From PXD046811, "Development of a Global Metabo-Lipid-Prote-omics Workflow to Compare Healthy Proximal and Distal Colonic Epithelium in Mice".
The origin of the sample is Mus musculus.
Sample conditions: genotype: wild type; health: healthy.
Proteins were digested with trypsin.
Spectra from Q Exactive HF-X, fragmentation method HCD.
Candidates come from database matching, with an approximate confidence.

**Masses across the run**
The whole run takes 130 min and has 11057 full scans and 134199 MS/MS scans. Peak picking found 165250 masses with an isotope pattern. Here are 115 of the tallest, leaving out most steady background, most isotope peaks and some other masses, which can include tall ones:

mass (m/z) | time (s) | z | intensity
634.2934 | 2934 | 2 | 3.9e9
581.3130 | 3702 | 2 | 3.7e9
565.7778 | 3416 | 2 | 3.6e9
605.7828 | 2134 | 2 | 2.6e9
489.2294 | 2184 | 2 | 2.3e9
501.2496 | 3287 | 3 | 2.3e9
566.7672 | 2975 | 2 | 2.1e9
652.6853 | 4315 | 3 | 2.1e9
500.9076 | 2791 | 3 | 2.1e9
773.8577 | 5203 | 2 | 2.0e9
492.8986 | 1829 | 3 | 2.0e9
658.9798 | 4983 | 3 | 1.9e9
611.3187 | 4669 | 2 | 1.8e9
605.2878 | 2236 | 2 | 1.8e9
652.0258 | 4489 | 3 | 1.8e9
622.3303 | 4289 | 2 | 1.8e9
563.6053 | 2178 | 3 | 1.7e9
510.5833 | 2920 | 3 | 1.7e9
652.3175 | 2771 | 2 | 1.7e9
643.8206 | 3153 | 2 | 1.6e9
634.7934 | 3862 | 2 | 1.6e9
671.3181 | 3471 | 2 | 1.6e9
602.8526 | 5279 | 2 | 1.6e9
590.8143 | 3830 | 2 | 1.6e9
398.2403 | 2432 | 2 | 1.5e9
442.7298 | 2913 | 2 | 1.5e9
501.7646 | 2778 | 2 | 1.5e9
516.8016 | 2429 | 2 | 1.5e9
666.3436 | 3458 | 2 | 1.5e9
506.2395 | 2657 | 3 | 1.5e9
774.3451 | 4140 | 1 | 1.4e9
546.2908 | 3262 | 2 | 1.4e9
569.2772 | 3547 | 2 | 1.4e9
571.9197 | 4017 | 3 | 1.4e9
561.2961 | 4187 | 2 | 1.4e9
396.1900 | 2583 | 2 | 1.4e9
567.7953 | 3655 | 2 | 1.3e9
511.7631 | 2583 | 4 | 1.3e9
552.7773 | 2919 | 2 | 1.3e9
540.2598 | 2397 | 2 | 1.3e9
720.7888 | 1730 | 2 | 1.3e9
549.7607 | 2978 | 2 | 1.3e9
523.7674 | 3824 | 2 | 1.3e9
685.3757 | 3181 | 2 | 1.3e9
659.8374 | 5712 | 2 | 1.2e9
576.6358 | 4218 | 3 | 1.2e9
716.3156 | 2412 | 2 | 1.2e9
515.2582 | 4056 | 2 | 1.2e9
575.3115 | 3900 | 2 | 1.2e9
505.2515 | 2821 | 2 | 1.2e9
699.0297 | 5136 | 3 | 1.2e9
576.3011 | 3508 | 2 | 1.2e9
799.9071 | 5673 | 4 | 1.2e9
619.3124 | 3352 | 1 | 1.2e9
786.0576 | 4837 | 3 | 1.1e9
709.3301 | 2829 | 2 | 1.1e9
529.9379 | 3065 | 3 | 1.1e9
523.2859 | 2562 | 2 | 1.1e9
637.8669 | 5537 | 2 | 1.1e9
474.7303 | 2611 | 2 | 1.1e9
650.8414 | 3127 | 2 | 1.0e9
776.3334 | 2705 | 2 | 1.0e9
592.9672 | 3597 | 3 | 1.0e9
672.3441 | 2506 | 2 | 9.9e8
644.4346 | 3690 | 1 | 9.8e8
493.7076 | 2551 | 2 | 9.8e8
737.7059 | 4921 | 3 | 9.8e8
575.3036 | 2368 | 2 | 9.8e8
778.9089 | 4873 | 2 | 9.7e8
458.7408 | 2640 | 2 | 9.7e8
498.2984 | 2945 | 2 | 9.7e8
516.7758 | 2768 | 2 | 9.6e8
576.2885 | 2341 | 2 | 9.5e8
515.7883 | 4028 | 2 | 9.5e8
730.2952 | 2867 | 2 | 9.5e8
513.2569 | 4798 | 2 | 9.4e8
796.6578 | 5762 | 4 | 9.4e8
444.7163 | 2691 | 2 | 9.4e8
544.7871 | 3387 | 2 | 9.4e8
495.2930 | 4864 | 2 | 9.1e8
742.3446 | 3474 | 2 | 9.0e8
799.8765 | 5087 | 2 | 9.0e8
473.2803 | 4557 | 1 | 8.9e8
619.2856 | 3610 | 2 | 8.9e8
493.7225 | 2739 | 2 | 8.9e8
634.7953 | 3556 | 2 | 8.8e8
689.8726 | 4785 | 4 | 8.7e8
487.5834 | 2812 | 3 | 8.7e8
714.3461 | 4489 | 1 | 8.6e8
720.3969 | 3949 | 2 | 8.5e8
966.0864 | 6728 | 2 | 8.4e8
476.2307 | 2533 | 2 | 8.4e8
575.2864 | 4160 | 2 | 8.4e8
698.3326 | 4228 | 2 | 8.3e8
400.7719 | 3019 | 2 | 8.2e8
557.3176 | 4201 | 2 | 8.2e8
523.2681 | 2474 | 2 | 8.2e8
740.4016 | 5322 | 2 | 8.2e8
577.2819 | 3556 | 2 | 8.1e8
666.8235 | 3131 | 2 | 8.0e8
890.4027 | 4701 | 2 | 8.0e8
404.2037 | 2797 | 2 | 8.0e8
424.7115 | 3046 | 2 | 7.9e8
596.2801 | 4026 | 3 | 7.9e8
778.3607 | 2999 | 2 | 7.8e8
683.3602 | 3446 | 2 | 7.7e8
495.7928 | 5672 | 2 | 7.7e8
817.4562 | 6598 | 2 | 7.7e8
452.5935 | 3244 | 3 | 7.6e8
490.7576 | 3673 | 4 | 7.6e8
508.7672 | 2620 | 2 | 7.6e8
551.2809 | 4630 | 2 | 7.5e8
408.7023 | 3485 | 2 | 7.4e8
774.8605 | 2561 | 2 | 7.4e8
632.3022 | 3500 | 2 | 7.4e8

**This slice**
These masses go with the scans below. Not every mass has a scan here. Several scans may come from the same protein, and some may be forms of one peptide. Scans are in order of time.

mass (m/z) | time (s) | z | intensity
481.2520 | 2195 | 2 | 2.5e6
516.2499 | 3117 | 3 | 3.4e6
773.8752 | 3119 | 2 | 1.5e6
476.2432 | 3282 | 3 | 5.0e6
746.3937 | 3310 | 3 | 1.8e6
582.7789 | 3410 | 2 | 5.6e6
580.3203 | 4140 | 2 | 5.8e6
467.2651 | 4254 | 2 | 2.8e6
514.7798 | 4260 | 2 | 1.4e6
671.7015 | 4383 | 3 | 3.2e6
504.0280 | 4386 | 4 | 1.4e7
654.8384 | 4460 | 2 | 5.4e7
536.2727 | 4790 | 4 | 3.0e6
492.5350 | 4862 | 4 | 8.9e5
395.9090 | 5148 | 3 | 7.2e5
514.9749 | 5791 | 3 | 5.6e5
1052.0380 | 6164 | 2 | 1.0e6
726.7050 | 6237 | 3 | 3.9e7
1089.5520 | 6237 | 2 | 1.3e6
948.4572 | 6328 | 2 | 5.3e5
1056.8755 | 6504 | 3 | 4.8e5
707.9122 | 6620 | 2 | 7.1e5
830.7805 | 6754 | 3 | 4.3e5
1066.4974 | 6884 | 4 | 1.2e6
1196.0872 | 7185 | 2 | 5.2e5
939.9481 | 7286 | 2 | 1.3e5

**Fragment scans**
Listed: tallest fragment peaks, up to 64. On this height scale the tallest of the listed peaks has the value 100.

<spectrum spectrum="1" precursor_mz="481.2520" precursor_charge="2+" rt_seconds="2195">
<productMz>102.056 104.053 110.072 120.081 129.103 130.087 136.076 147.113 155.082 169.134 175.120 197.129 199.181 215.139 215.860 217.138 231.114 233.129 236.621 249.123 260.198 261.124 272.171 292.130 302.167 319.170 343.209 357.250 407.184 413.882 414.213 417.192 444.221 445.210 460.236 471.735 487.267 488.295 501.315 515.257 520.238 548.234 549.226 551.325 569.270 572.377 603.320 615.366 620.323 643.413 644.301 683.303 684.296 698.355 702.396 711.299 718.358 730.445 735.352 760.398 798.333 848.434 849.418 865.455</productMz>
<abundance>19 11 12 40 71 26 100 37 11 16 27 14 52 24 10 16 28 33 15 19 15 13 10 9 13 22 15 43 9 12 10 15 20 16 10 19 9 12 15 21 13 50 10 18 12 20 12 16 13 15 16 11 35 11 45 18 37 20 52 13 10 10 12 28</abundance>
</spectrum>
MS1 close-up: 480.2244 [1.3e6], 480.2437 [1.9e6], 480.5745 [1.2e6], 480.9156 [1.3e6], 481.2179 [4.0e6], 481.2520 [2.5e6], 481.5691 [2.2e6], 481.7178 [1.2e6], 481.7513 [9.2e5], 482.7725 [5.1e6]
Best candidate: TTVDQIER - low
Protein: Epiplakin (Eppk1, Q8R0W0), if the peptide is right
Assigned peaks:
102.056 → immonium E
175.120 → y1
302.167 → b3
417.192 → b4
Likely co-fragmented peptide: MREMYSASKPLK/3 at m/z 480.92, with y1 147.113, y2 260.198, y3 357.250, b4 548.234, y5 572.377, y6 643.413, b5 711.299, y7 730.445, b6 798.333

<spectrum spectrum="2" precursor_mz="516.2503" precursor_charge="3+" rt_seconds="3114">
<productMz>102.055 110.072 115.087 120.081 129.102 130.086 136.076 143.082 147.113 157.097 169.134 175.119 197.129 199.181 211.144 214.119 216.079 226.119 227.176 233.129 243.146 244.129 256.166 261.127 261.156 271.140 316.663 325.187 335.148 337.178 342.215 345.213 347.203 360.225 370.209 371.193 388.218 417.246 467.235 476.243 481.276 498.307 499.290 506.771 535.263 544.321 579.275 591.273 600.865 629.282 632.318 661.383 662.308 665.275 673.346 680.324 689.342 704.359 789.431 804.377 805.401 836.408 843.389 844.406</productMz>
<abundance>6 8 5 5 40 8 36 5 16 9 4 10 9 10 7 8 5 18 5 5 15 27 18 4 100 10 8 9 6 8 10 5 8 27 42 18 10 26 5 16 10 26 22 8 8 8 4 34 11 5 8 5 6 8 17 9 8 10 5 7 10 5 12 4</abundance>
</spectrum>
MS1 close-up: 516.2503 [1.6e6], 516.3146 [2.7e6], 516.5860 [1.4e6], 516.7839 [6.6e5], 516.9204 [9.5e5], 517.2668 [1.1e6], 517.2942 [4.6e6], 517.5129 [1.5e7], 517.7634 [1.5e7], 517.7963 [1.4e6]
Best candidate: KGETYTYIDEATR - very high
Protein: Epiplakin (Eppk1, Q8R0W0)
Assigned peaks:
102.055 → immonium E
136.076 → immonium Y
175.119 → y1
347.203 → y3
476.243 → y4
579.275 → b5
591.273 → y5
662.308 → b6-H2O
680.324 → b6
704.359 → y6
843.389 → b7

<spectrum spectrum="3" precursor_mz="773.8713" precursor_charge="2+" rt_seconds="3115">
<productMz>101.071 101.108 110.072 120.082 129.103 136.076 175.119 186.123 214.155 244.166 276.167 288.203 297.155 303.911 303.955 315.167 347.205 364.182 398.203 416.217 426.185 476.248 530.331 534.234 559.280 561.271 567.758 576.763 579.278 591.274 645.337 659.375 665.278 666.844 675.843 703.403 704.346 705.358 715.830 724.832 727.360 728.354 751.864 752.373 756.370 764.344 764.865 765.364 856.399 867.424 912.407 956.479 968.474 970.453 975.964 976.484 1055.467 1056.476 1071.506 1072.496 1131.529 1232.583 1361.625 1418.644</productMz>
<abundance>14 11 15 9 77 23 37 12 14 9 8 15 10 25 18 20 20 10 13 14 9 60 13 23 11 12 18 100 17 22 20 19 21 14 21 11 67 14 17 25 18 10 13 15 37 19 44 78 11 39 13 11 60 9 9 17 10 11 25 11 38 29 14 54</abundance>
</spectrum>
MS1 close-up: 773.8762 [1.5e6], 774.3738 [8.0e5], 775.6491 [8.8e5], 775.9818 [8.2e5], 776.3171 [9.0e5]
Same neutral mass as scan 2, in a different charge state and at about the same time. Shared peaks include that scan's b5, y1, y3, y4 and y5.
Best candidate: KGETYTYIDEATR - very high
Protein: Epiplakin (Eppk1, Q8R0W0)
Assigned peaks:
101.108 → a1
136.076 → immonium Y
175.119 → y1
186.123 → b2
276.167 → y2
297.155 → b3-H2O
315.167 → b3
347.205 → y3
398.203 → b4-H2O
416.217 → b4
476.248 → y4
561.271 → b5-H2O
579.278 → b5
591.274 → y5
764.865 → precursor-H2O²⁺
765.364 → precursor-NH3²⁺
867.424 → y7
956.479 → b8
968.474 → y8
1071.506 → b9
1131.529 → y9
1232.583 → y10
1361.625 → y11
1418.644 → y12

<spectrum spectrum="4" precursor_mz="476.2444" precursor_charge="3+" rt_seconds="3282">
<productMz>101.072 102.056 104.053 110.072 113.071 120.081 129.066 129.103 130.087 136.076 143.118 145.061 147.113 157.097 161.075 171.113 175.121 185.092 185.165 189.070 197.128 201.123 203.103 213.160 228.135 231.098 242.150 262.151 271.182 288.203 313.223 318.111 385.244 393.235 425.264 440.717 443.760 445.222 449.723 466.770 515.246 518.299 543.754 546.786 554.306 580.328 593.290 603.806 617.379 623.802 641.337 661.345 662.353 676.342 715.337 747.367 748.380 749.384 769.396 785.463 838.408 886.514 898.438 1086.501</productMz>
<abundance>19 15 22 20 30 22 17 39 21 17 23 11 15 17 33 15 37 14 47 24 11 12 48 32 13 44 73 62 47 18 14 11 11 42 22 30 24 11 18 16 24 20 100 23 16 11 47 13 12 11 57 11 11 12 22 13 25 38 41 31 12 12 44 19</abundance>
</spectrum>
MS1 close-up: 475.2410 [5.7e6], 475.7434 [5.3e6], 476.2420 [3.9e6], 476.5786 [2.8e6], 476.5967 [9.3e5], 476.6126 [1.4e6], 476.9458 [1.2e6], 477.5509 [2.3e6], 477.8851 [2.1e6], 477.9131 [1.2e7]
Best candidate: AGLVGMEQSEHLR - very high
Protein: Epiplakin (Eppk1, Q8R0W0)
Assigned peaks:
101.072 → a2
102.056 → immonium E
104.053 → immonium M
110.072 → immonium H
129.066 → b2
175.121 → y1
242.150 → b3
288.203 → y2
318.111 → int(GME)
425.264 → y3
440.717 → y7-H2O²⁺
449.723 → y7²⁺
515.246 → y8²⁺
543.754 → y9²⁺
554.306 → y4
593.290 → y10²⁺
641.337 → y5
769.396 → y6
898.438 → y7
1086.501 → y9

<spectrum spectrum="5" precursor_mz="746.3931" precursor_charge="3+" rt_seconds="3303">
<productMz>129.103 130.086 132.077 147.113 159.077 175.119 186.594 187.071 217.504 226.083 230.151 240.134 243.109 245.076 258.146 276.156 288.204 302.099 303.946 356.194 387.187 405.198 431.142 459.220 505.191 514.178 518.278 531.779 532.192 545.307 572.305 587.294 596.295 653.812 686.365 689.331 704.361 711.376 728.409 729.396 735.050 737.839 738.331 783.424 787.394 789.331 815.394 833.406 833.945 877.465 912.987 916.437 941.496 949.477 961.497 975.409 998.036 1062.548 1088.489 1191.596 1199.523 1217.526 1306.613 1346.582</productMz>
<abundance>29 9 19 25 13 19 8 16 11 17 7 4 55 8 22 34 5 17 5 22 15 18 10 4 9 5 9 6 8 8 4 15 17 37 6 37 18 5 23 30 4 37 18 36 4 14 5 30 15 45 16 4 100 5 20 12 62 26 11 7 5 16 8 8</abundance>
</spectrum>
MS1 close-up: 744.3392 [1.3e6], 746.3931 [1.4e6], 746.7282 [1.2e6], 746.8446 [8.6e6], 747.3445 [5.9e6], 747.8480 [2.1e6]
Best candidate: NQLGASTPSRPQAEAALPTTAR - high
Protein: Epiplakin (Eppk1, Q8R0W0)
Assigned peaks:
175.119 → y1
226.083 → b2-NH3
243.109 → b2
356.194 → b3
545.307 → y5
783.424 → y15²⁺
833.945 → y16²⁺
877.465 → y17²⁺
912.987 → y18²⁺
941.496 → y19²⁺
998.036 → y20²⁺
Likely co-fragmented peptide: DADETKEWIEEK/2 at m/z 746.84, with y1 147.113, b2 187.071, y2 276.156, b3 302.099, y3 405.198, b4 431.142, b5 532.192, y5 704.361, b7 789.331, y6 833.406, y7 961.497, b8 975.409, y8 1062.548, b9 1088.489, y9 1191.596, y10 1306.613, b11 1346.582

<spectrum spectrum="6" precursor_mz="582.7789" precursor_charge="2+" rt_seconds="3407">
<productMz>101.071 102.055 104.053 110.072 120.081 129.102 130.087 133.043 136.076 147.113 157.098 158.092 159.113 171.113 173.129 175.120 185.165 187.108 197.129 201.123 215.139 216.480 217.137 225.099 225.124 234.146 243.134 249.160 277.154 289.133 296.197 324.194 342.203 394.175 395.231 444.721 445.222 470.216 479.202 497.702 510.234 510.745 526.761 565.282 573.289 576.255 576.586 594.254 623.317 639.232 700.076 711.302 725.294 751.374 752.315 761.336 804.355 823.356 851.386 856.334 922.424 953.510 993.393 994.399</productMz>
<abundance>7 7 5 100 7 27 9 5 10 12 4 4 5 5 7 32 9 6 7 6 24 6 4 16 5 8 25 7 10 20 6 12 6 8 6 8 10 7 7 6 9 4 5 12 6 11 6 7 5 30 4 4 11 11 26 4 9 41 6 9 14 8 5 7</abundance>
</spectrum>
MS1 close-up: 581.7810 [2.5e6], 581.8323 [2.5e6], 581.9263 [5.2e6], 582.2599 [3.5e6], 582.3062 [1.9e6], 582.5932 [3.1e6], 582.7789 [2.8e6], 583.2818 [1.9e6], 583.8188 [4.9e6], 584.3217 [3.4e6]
Best candidate: ELVALC[+57.0215]C[+57.0215]SGR - very high
Protein: Epiplakin (Eppk1, Q8R0W0)
Assigned peaks:
102.055 → a1
133.043 → immonium C(cam)
158.092 → y1-NH3
175.120 → y1
215.139 → a2
225.124 → b2-H2O
243.134 → b2
324.194 → b3-H2O
342.203 → b3
395.231 → b4-H2O
479.202 → y4
639.232 → y5
752.315 → y6
823.356 → y7
922.424 → y8
Likely co-fragmented peptide: HSVGELQHMMAEC[+57.0215]SK/3 at m/z 581.93, with y1 147.113, b2 225.099, y2 234.146, y3 394.175, b5 510.234, y5 594.254, b6 623.317, y6 725.294, b7 751.374, y7 856.334, y8 993.393

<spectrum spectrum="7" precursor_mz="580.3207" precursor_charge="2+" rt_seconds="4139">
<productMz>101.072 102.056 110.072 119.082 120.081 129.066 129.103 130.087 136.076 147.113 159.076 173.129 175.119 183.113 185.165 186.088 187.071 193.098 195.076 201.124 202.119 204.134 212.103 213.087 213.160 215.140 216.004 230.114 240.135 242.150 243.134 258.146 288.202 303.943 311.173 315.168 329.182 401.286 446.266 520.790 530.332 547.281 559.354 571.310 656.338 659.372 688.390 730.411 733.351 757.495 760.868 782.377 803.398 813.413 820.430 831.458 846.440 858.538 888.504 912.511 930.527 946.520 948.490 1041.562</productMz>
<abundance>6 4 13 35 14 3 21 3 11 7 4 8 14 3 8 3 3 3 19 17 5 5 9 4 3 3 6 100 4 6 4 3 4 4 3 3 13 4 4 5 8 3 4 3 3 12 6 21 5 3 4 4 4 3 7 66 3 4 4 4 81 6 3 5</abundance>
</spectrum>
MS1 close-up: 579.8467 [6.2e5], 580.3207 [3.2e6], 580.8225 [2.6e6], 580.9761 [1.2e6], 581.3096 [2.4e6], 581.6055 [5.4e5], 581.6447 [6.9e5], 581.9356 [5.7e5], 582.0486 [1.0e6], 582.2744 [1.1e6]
Best candidate: TQVTAEELLR - very high
Protein: Epiplakin (Eppk1, Q8R0W0)
Assigned peaks:
101.072 → immonium Q
102.056 → immonium E
173.129 → int(VT-CO)
175.119 → y1
183.113 → int(VT-H2O)
201.124 → int(VT)
202.119 → a2
212.103 → b2-H2O
213.087 → b2-NH3
215.140 → int(EL-CO)
230.114 → b2
243.134 → int(EL)
288.202 → y2
311.173 → b3-H2O
329.182 → b3
401.286 → y3
520.790 → y9-H2O²⁺
530.332 → y4
571.310 → precursor-H2O²⁺
659.372 → y5
730.411 → y6
831.458 → y7
912.511 → y8-H2O
930.527 → y8
1041.562 → y9-NH3

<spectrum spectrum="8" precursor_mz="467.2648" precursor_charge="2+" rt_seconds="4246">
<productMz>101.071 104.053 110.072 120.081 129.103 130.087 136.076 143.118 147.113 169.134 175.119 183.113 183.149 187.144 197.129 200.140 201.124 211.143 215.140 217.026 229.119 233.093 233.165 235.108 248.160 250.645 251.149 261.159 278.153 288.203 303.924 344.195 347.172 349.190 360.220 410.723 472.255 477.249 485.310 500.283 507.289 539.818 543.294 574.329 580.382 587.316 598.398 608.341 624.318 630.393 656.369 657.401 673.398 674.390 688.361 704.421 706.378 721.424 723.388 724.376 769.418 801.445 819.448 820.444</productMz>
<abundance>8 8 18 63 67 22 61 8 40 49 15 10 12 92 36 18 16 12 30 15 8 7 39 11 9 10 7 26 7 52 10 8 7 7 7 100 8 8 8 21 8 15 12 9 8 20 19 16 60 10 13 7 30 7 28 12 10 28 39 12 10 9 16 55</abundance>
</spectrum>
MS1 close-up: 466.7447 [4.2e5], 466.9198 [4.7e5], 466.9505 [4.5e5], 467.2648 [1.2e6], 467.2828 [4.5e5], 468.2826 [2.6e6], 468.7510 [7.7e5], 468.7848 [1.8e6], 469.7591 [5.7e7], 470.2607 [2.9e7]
Best candidate: IPVFQAMK - very high
Protein: Epiplakin (Eppk1, Q8R0W0)
Assigned peaks:
101.071 → immonium Q
104.053 → immonium M
120.081 → immonium F
129.103 → y1-H2O
130.087 → y1-NH3
147.113 → y1
183.149 → a2
211.143 → b2
278.153 → y2
344.195 → int(PVF)
347.172 → int(FQA)
349.190 → y3
410.723 → y7²⁺
472.255 → int(PVFQ)
477.249 → y4
543.294 → int(PVFQA)
624.318 → y5
723.388 → y6
820.444 → y7

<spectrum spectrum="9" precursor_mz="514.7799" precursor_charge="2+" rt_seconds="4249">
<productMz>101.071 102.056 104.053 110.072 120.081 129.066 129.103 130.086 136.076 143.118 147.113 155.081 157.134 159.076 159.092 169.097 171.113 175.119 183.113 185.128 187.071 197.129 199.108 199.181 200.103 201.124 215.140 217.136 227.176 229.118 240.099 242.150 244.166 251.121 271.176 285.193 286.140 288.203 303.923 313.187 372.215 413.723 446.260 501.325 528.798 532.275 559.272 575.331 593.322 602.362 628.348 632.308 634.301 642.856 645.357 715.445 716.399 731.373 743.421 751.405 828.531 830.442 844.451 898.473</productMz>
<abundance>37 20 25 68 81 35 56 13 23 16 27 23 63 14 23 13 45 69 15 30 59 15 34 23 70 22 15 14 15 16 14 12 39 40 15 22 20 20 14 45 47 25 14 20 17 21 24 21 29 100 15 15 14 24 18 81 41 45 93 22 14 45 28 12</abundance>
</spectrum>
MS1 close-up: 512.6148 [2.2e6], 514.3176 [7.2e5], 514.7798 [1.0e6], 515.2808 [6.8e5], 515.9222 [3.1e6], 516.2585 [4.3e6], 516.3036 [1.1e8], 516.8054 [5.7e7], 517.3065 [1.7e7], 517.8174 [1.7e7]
Best candidate: GEVPATWLR - high
Protein: Epiplakin (Eppk1, Q8R0W0)
Assigned peaks:
102.056 → immonium E
159.076 → a2
159.092 → immonium W
175.119 → y1
187.071 → b2
271.176 → y2-NH3
286.140 → b3
288.203 → y2
372.215 → y6²⁺
575.331 → y4
743.421 → y6
Likely co-fragmented peptide: GAALITAVGVR/2 at m/z 514.32, with b2 129.066, b3 200.103, b4 313.187, y6 602.362, y7 715.445, y8 828.531

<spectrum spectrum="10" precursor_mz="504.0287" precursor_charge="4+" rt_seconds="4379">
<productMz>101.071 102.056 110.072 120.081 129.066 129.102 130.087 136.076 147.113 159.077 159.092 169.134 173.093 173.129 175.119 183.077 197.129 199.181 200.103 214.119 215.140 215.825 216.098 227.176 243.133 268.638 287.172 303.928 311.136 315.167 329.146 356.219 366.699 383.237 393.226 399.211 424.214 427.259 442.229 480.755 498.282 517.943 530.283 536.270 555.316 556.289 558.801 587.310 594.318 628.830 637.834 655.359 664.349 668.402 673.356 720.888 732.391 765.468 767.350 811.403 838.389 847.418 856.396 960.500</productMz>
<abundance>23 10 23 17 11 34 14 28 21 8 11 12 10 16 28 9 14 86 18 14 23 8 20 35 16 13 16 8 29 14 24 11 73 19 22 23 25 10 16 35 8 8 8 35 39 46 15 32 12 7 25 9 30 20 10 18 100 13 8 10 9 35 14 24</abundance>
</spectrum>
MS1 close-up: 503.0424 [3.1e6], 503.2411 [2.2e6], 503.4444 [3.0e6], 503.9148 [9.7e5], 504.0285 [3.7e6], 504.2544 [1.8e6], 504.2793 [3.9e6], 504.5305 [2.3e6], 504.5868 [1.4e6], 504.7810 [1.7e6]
Best candidate: LLEAQIATGGVIDPVHSHR - very high
Protein: Epiplakin (Eppk1, Q8R0W0)
Assigned peaks:
101.071 → immonium Q
102.056 → immonium E
110.072 → immonium H
159.077 → int(TG)
169.134 → int(PV-CO)
173.093 → int(AT)
175.119 → y1
197.129 → int(PV)
199.181 → a2
200.103 → int(AQ)
214.119 → int(GGV)
216.098 → int(TGG)
227.176 → b2
268.638 → y4²⁺
311.136 → int(EAQ-H2O)
315.167 → int(TGGV)
329.146 → int(EAQ)
356.219 → b3
366.699 → y6²⁺
399.211 → y3
424.214 → y7²⁺
427.259 → b4
442.229 → int(LEAQ)
480.755 → y8²⁺
536.270 → y4
555.316 → b5
558.801 → y10²⁺
587.310 → y11²⁺
628.830 → y12-H2O²⁺
637.834 → y12²⁺
664.349 → y13-H2O²⁺
668.402 → b6
673.356 → y13²⁺
720.888 → y14-H2O²⁺
732.391 → y6
847.418 → y7
960.500 → y8
Likely co-fragmented peptide: EIGHGSFGAVYFAR/3 at m/z 504.26, with b2 243.133, y3 393.226, y4 556.289, y5 655.359, b9 856.396

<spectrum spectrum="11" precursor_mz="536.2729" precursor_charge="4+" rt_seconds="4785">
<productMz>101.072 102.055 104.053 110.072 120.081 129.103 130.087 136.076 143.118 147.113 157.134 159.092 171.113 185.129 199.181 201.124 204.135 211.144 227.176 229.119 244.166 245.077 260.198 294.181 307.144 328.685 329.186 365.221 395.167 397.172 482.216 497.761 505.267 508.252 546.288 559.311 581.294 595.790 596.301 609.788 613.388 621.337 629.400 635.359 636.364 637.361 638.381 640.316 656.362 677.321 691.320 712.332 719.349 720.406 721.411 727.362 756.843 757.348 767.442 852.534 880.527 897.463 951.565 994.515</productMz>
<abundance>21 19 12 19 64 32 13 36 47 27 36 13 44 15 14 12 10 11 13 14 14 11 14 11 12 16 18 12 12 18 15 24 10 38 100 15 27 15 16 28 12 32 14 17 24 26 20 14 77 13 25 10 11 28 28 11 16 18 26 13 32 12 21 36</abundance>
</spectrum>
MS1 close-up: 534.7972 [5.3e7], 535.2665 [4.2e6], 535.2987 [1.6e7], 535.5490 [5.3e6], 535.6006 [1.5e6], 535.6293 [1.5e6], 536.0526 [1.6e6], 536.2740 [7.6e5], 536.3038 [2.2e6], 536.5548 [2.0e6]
Best candidate: RC[+57.0215]VRDPETGFYMLQLAGK isolated at M+1 - high
Protein: Epiplakin (Eppk1, Q8R0W0)
Assigned peaks:
101.072 → immonium Q
102.055 → immonium E
104.053 → immonium M
120.081 → immonium F
129.103 → y1-H2O
130.087 → y1-NH3
136.076 → immonium Y
147.113 → y1
204.135 → y2
609.788 → b10²⁺
629.400 → y6
691.320 → b11²⁺
756.843 → b12²⁺
757.348 → b12²⁺ 13C

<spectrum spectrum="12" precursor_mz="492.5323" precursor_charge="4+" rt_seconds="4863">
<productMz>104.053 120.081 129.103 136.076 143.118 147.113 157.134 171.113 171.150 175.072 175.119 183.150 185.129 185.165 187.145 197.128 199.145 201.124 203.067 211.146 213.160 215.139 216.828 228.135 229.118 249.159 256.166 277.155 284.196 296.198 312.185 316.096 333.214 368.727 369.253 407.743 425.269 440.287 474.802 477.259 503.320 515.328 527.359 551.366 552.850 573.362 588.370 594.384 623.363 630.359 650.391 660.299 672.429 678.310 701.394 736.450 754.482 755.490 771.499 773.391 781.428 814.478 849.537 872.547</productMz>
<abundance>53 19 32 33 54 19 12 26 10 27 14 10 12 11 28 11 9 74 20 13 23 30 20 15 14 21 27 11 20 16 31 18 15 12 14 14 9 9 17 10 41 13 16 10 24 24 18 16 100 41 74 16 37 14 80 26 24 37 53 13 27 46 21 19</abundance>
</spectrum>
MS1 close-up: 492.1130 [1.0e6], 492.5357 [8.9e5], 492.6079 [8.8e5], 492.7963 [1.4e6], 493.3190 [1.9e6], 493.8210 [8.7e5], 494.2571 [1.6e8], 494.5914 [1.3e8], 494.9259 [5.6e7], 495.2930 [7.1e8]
Best candidate: YLEGTGGLAGVVLLPGGHKK isolated at M+1 - high
Protein: Epiplakin (Eppk1, Q8R0W0)
Assigned peaks:
129.103 → y1-H2O
136.076 → immonium Y
147.113 → y1
228.135 → int(GGL)
249.159 → a2
256.166 → int(GVV)
277.155 → b2
312.185 → y6²⁺
368.727 → y7²⁺
369.253 → int(GVVL)
425.269 → y8²⁺
474.802 → y9²⁺
477.259 → int(PGGHK)
552.850 → y11²⁺
588.370 → y12²⁺
623.363 → y6
660.299 → b7-H2O
678.310 → b7
736.450 → y7
773.391 → b8-H2O
849.537 → y8

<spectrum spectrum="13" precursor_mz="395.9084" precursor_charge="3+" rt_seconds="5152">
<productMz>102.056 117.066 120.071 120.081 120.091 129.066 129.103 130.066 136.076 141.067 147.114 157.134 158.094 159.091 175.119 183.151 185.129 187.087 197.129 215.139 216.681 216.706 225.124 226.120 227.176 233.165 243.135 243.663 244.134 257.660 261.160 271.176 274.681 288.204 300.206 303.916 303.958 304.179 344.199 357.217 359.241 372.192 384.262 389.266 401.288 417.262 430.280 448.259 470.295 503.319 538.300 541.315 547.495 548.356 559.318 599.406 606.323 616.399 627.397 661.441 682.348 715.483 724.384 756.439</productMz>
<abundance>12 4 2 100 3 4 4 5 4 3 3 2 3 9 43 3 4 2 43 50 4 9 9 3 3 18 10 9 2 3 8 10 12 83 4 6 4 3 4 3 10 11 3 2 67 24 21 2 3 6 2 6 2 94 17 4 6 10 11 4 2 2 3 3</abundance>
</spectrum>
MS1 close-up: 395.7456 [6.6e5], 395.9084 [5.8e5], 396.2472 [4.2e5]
Best candidate: FRLPLEAALR - very high
Protein: Epiplakin (Eppk1, Q8R0W0)
Assigned peaks:
102.056 → immonium E
120.081 → immonium F
157.134 → int(AL-CO)
158.094 → y1-NH3
175.119 → y1
185.129 → int(AL)
215.139 → int(LE-CO)
225.124 → int(LE-H2O)
243.135 → int(LE)
257.660 → b4²⁺
271.176 → y2-NH3
288.204 → y2
304.179 → b2
359.241 → y3
389.266 → a3
417.262 → b3
430.280 → y4
541.315 → y5-H2O
559.318 → y5
599.406 → a5
627.397 → b5
756.439 → b6

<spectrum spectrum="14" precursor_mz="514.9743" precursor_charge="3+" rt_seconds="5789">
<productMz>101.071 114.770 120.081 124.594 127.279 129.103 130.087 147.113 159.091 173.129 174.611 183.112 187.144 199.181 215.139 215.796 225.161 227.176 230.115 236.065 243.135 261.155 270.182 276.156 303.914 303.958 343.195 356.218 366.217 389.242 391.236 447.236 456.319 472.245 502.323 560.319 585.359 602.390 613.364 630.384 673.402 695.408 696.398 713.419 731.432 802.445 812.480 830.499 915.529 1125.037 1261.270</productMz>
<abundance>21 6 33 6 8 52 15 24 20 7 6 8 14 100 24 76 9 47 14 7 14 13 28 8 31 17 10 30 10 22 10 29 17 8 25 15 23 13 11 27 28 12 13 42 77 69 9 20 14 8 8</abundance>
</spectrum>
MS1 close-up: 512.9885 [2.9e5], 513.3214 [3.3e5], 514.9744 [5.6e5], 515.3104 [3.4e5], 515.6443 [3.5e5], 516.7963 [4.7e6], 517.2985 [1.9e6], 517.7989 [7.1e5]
Best candidate: KITLEQVTQLLEK - very high
Protein: Epiplakin (Eppk1, Q8R0W0)
Assigned peaks:
101.071 → immonium Q
129.103 → y1-H2O
130.087 → y1-NH3
147.113 → y1
225.161 → b2-NH3
276.156 → y2
343.195 → int(TQL)
366.217 → y6²⁺
389.242 → y3
456.319 → b4
502.323 → y4
585.359 → b5
613.364 → y5-NH3
630.384 → y5
695.408 → b6-H2O
696.398 → b6-NH3
713.419 → b6
731.432 → y6
812.480 → b7
830.499 → y7
Likely co-fragmented peptide: LLELLWNK/2 at m/z 514.81, with b2 227.176, y2 261.155, b3 356.218, y3 447.236, y4 560.319, y5 673.402, y6 802.445, y7 915.529

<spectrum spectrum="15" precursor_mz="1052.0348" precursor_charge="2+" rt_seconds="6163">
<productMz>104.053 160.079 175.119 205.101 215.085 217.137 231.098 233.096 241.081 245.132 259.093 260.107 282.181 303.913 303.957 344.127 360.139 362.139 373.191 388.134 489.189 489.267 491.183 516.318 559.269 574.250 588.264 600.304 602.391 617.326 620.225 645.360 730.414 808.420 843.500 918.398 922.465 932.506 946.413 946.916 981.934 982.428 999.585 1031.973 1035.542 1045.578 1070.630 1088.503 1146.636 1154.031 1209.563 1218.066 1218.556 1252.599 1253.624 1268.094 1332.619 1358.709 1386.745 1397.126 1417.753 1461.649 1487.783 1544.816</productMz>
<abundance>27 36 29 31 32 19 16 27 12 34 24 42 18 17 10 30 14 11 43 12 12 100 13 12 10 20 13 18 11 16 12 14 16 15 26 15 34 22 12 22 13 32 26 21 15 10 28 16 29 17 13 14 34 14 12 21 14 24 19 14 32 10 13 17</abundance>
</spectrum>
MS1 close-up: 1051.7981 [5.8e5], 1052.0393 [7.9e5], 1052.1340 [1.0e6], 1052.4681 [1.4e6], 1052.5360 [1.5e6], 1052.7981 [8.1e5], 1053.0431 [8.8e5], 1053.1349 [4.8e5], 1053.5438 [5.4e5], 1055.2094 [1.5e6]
Best candidate: VC[+57.0215]LWGTGC[+57.0215]VAGVLLQPSGTK - high
Protein: Epiplakin (Eppk1, Q8R0W0)
Assigned peaks:
260.107 → b2
373.191 → b3
489.267 → y5
559.269 → b4
600.304 → y6-NH3
617.326 → y6
730.414 → y7
843.500 → y8
999.585 → y10
1070.630 → y11
1386.745 → y14
1487.783 → y15
1544.816 → y16
Likely co-fragmented peptide: MLVDDIGDVTITNDGATILK/2 at m/z 1052.55, with b2 245.132, y6 602.391, y9 932.506, y11 1146.636, y14 1417.753

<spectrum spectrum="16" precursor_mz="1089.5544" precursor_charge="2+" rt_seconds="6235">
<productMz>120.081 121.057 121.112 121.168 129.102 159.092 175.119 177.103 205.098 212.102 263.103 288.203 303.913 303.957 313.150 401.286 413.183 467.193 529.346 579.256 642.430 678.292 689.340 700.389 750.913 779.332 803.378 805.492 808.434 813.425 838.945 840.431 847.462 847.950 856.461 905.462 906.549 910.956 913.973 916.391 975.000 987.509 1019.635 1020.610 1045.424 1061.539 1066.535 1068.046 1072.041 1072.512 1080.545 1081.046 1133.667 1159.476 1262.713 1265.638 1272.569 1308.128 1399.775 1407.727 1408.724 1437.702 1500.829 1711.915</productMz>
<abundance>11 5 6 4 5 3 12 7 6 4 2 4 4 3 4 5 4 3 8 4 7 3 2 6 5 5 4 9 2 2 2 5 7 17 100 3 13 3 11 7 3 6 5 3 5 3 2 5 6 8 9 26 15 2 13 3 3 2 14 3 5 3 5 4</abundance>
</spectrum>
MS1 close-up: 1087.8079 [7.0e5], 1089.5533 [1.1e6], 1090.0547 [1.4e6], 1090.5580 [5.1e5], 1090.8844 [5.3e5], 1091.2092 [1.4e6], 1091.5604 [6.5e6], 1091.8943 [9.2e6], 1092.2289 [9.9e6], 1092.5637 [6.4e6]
Best candidate: GFFDPNTHENLTYLQLLR - very high
Protein: Epiplakin (Eppk1, Q8R0W0)
Assigned peaks:
120.081 → immonium F
175.119 → y1
177.103 → a2
205.098 → b2
212.102 → int(PN)
263.103 → int(FD)
288.203 → y2
313.150 → int(PNT)
401.286 → y3
467.193 → b4
529.346 → y4
579.256 → int(PNTHE)
642.430 → y5
678.292 → b6
700.389 → y11²⁺
750.913 → y12²⁺
779.332 → b7
805.492 → y6
847.462 → y14-H2O²⁺
847.950 → y14-NH3²⁺
856.461 → y14²⁺
905.462 → y15-NH3²⁺
906.549 → y7
913.973 → y15²⁺
916.391 → b8
987.509 → y16²⁺
1019.635 → y8
1080.545 → precursor-H2O²⁺
1081.046 → precursor-NH3²⁺
1133.667 → y9
1159.476 → b10
1262.713 → y10
1272.569 → b11
1399.775 → y11
1500.829 → y12
1711.915 → y14

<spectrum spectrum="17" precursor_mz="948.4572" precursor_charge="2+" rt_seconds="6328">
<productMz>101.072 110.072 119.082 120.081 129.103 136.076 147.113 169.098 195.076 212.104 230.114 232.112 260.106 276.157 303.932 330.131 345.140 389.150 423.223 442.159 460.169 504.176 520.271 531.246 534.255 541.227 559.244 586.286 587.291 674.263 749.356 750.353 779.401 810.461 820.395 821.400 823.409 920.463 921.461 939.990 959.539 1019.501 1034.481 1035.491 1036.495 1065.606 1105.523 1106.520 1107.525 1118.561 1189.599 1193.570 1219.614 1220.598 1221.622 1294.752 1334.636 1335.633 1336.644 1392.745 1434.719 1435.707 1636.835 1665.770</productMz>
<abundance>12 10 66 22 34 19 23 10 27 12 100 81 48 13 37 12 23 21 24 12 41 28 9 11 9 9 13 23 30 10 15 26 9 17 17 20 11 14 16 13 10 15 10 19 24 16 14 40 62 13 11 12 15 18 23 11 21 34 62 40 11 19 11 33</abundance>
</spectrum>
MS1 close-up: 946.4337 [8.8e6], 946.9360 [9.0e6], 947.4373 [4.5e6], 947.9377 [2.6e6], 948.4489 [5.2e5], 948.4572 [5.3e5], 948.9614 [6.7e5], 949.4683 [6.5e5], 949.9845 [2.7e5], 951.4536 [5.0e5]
Best candidate: C[+57.0215]VEDPETGLYMLEIVK - high
Protein: Epiplakin (Eppk1, Q8R0W0)
Assigned peaks:
129.103 → y1-H2O
136.076 → immonium Y
147.113 → y1
232.112 → a2
260.106 → b2
389.150 → b3
504.176 → b4
1065.606 → y9
1392.745 → y12

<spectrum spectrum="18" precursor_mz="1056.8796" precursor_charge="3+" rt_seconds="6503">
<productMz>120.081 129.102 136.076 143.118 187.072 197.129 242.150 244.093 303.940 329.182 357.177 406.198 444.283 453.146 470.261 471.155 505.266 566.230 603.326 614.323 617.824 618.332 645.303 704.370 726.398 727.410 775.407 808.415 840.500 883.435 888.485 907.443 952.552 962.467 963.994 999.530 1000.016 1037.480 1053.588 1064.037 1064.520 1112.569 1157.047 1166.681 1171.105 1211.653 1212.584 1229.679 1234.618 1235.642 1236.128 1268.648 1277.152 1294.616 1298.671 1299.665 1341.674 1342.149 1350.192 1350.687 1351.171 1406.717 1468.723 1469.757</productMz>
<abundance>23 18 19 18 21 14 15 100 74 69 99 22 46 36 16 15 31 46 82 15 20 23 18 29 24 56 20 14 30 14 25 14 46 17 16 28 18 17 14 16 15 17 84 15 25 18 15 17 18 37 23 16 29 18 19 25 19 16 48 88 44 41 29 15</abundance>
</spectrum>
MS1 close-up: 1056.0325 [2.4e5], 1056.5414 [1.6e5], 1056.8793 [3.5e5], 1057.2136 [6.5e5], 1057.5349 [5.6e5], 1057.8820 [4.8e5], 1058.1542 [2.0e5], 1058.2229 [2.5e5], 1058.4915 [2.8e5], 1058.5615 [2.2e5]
Best candidate: DAGIITQETLEALAQGMQSPDEVAKQPTVK - high
Protein: Epiplakin (Eppk1, Q8R0W0)
Assigned peaks:
129.102 → y1-H2O
187.072 → b2
242.150 → int(AGI)
244.093 → b3
329.182 → a4
357.177 → b4
444.283 → y4
470.261 → b5
907.443 → y17²⁺
963.994 → y18²⁺
999.530 → y19²⁺
1064.037 → y20²⁺
1171.105 → y22²⁺
1211.653 → y11
1235.642 → y23²⁺
1298.671 → y12
1299.665 → y24²⁺
1341.674 → y25-NH3²⁺
1350.192 → y25²⁺
1350.687 → y25²⁺ 13C
1406.717 → y26²⁺

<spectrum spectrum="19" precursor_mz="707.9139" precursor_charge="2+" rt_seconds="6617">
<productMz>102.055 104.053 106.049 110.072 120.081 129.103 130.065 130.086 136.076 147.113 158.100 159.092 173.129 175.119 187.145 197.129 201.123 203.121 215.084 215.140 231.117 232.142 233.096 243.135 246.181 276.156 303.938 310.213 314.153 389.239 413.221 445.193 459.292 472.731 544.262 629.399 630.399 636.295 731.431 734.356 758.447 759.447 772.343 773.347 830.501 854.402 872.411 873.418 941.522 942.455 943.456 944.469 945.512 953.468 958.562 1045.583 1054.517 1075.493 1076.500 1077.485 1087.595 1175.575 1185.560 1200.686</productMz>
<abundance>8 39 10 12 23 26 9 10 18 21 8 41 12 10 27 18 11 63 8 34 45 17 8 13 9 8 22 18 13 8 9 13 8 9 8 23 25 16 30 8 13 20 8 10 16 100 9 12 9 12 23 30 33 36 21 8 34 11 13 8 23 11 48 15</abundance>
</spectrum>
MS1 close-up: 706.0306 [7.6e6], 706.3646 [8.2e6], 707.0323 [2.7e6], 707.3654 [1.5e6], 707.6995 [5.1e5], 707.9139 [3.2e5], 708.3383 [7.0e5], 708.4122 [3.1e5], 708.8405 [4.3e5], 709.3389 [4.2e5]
Relative to scan 14, the neutral mass is about 128.09 Da lighter. The peaks in common include that scan's y1, y2, y3, y6 and y7.
Best candidate: ITLEQVTQLLEK - very high
Protein: Epiplakin (Eppk1, Q8R0W0)
Assigned peaks:
102.055 → immonium E
129.103 → y1-H2O
130.086 → y1-NH3
147.113 → y1
187.145 → a2
197.129 → b2-H2O
215.140 → b2
276.156 → y2
310.213 → b3-H2O
389.239 → y3
731.431 → y6
830.501 → y7
941.522 → y8-NH3
958.562 → y8
1087.595 → y9
1200.686 → y10
Likely co-fragmented peptide: MVMTVFAC[+57.0215]LMGR/2 at m/z 708.34, with y1 175.119, b2 231.117, y2 232.142, y5 636.295, y7 854.402, y8 953.468, y9 1054.517, y10 1185.560

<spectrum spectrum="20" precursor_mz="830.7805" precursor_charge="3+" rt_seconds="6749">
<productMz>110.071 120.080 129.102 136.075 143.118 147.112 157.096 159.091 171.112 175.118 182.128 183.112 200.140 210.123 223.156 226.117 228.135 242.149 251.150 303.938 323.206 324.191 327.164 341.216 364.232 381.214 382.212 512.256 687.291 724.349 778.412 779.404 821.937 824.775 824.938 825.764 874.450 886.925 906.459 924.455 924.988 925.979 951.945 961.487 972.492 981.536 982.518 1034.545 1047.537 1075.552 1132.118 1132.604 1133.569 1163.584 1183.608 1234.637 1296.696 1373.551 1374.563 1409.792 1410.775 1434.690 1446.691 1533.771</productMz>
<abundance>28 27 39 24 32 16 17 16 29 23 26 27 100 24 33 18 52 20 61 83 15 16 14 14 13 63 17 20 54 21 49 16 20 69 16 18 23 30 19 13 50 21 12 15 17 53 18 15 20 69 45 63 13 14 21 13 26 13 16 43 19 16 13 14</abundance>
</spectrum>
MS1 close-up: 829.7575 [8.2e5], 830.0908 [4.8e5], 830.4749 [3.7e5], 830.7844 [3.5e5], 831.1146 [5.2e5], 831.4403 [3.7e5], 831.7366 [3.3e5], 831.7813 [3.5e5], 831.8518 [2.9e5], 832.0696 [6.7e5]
Best candidate: QVIGMLTTLVEAAEKQPSQATFK - very high
Protein: Epiplakin (Eppk1, Q8R0W0)
Assigned peaks:
120.080 → immonium F
129.102 → y1-H2O
143.118 → int(IG-CO)
147.112 → y1
171.112 → int(IG)
200.140 → a2
210.123 → b2-H2O
226.117 → int(QP)
228.135 → b2
323.206 → b3-H2O
324.191 → b3-NH3
341.216 → b3
381.214 → b4-NH3
512.256 → b5-NH3
778.412 → y7
824.775 → precursor-H2O³⁺
874.450 → y16²⁺
906.459 → y8
924.988 → y17²⁺
981.536 → y18²⁺
1034.545 → y9
1075.552 → y20²⁺
1132.118 → y21²⁺
1163.584 → y10
1234.637 → y11
1434.690 → y13
1533.771 → y14

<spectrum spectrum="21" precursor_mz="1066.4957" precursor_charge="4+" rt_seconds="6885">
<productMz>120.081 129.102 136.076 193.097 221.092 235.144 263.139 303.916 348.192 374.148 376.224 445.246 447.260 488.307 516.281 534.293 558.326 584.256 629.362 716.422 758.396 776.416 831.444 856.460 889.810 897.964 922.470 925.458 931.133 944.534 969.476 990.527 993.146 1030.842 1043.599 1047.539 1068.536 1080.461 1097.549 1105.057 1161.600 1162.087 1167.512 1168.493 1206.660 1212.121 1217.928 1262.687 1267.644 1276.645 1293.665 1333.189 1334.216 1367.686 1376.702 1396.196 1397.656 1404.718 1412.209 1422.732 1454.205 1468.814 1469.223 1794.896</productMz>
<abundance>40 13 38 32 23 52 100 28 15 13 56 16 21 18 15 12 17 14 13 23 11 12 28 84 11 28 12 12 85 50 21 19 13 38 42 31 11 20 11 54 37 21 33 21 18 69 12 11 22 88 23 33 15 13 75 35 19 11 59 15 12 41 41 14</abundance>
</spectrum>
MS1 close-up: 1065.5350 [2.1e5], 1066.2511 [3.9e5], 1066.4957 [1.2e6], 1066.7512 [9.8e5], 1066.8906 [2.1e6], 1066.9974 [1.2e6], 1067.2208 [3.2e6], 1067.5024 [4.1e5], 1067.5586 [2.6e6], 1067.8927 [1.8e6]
Best candidate: unknown

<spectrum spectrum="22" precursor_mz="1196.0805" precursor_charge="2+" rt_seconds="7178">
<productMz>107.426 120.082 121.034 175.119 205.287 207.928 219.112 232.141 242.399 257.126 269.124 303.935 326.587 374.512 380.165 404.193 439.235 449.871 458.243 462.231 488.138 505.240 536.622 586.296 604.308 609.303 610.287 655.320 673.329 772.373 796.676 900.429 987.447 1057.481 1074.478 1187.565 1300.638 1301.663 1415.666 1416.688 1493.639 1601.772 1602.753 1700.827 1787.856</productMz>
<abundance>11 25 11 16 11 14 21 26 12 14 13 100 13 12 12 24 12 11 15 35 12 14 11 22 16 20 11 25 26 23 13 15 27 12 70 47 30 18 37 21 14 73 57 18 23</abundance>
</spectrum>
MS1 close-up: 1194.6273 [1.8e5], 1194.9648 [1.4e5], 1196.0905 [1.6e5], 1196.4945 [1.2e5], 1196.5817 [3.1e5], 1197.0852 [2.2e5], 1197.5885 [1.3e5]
Best candidate: FAGQTVSVWDLLSSQYFTEGR - very high
Protein: Epiplakin (Eppk1, Q8R0W0)
Assigned peaks:
120.082 → immonium F
175.119 → y1
219.112 → b2
232.141 → y2
257.126 → int(AGQ)
404.193 → b4
462.231 → y4
505.240 → b5
586.296 → b6-H2O
604.308 → b6
609.303 → y5
673.329 → b7-H2O
772.373 → y6
900.429 → y7
987.447 → y8
1074.478 → y9
1187.565 → y10
1300.638 → y11
1415.666 → y12
1601.772 → y13
1602.753 → b15-NH3
1700.827 → y14
1787.856 → y15

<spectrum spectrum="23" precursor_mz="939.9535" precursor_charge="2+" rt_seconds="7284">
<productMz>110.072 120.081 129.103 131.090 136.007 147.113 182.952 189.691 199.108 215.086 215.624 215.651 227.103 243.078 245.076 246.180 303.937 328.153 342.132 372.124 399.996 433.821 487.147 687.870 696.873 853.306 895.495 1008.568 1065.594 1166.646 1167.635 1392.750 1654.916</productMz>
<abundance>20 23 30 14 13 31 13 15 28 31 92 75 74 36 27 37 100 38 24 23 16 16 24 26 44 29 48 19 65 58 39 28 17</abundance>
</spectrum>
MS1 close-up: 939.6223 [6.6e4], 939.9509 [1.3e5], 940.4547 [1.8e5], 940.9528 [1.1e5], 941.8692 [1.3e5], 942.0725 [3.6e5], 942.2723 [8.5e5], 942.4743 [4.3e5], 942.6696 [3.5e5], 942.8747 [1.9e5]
Compared with scan 17, this peptide measures about 17.01 Da lighter. Shared peaks include that scan's y1, y9 and y12.
Best candidate: C[+39.9949]VEDPETGLYMLEIVK - moderate
Protein: Epiplakin (Eppk1, Q8R0W0), if the peptide is right
Assigned peaks:
129.103 → y1-H2O
147.113 → y1
199.108 → int(PE-CO)
215.086 → a2
227.103 → int(PE)
243.078 → b2
245.076 → int(ED)
246.180 → y2
372.124 → b3
487.147 → b4
687.870 → y12-H2O²⁺
696.873 → y12²⁺
853.306 → b8-H2O
895.495 → y7
1008.568 → y8
1065.594 → y9
1166.646 → y10
1392.750 → y12

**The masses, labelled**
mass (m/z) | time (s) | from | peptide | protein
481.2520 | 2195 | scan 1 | TTVDQIER (uncertain) | Eppk1, if the peptide is right
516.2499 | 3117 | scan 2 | KGETYTYIDEATR | Eppk1
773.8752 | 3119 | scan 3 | KGETYTYIDEATR | Eppk1
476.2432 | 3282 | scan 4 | AGLVGMEQSEHLR | Eppk1
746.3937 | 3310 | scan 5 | NQLGASTPSRPQAEAALPTTAR | Eppk1
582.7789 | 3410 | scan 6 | ELVALC[+57.0215]C[+57.0215]SGR | Eppk1
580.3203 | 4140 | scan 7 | TQVTAEELLR | Eppk1
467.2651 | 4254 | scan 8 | IPVFQAMK | Eppk1
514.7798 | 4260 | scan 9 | GEVPATWLR | Eppk1
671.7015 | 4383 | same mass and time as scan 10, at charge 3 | LLEAQIATGGVIDPVHSHR | Eppk1
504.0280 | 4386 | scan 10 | LLEAQIATGGVIDPVHSHR | Eppk1
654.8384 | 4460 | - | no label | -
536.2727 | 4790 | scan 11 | RC[+57.0215]VRDPETGFYMLQLAGK isolated at M+1 | Eppk1
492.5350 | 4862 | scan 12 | YLEGTGGLAGVVLLPGGHKK isolated at M+1 | Eppk1
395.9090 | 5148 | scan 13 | FRLPLEAALR | Eppk1
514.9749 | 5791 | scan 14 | KITLEQVTQLLEK | Eppk1
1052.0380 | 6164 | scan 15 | VC[+57.0215]LWGTGC[+57.0215]VAGVLLQPSGTK | Eppk1
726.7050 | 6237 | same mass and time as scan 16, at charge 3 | GFFDPNTHENLTYLQLLR | Eppk1
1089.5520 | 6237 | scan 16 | GFFDPNTHENLTYLQLLR | Eppk1
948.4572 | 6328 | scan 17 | C[+57.0215]VEDPETGLYMLEIVK | Eppk1
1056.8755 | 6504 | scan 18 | DAGIITQETLEALAQGMQSPDEVAKQPTVK | Eppk1
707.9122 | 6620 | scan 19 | ITLEQVTQLLEK | Eppk1
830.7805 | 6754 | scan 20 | QVIGMLTTLVEAAEKQPSQATFK | Eppk1
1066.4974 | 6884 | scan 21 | no label | -
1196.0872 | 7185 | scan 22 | FAGQTVSVWDLLSSQYFTEGR | Eppk1
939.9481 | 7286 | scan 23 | C[+39.9949]VEDPETGLYMLEIVK (uncertain) | Eppk1, if the peptide is right

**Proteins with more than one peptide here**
- Scans 2, 3, 4, 5, 6, 7, 8, 9, 10, 11, 12, 13, 14, 15, 16, 17, 18, 19, 20 and 22: 19 peptides of Epiplakin (Eppk1, Q8R0W0). These scans cover residues 27-48, 287-306, 382-389, 418-427, 727-745, 866-878, 1209-1267, 1314-1326, 1493-1502, 1508-1530, 1754-1782, 1797-1817, 2187-2196 and 2393-2428 of its 6548 residues. Scans 1 and 23 may belong here too.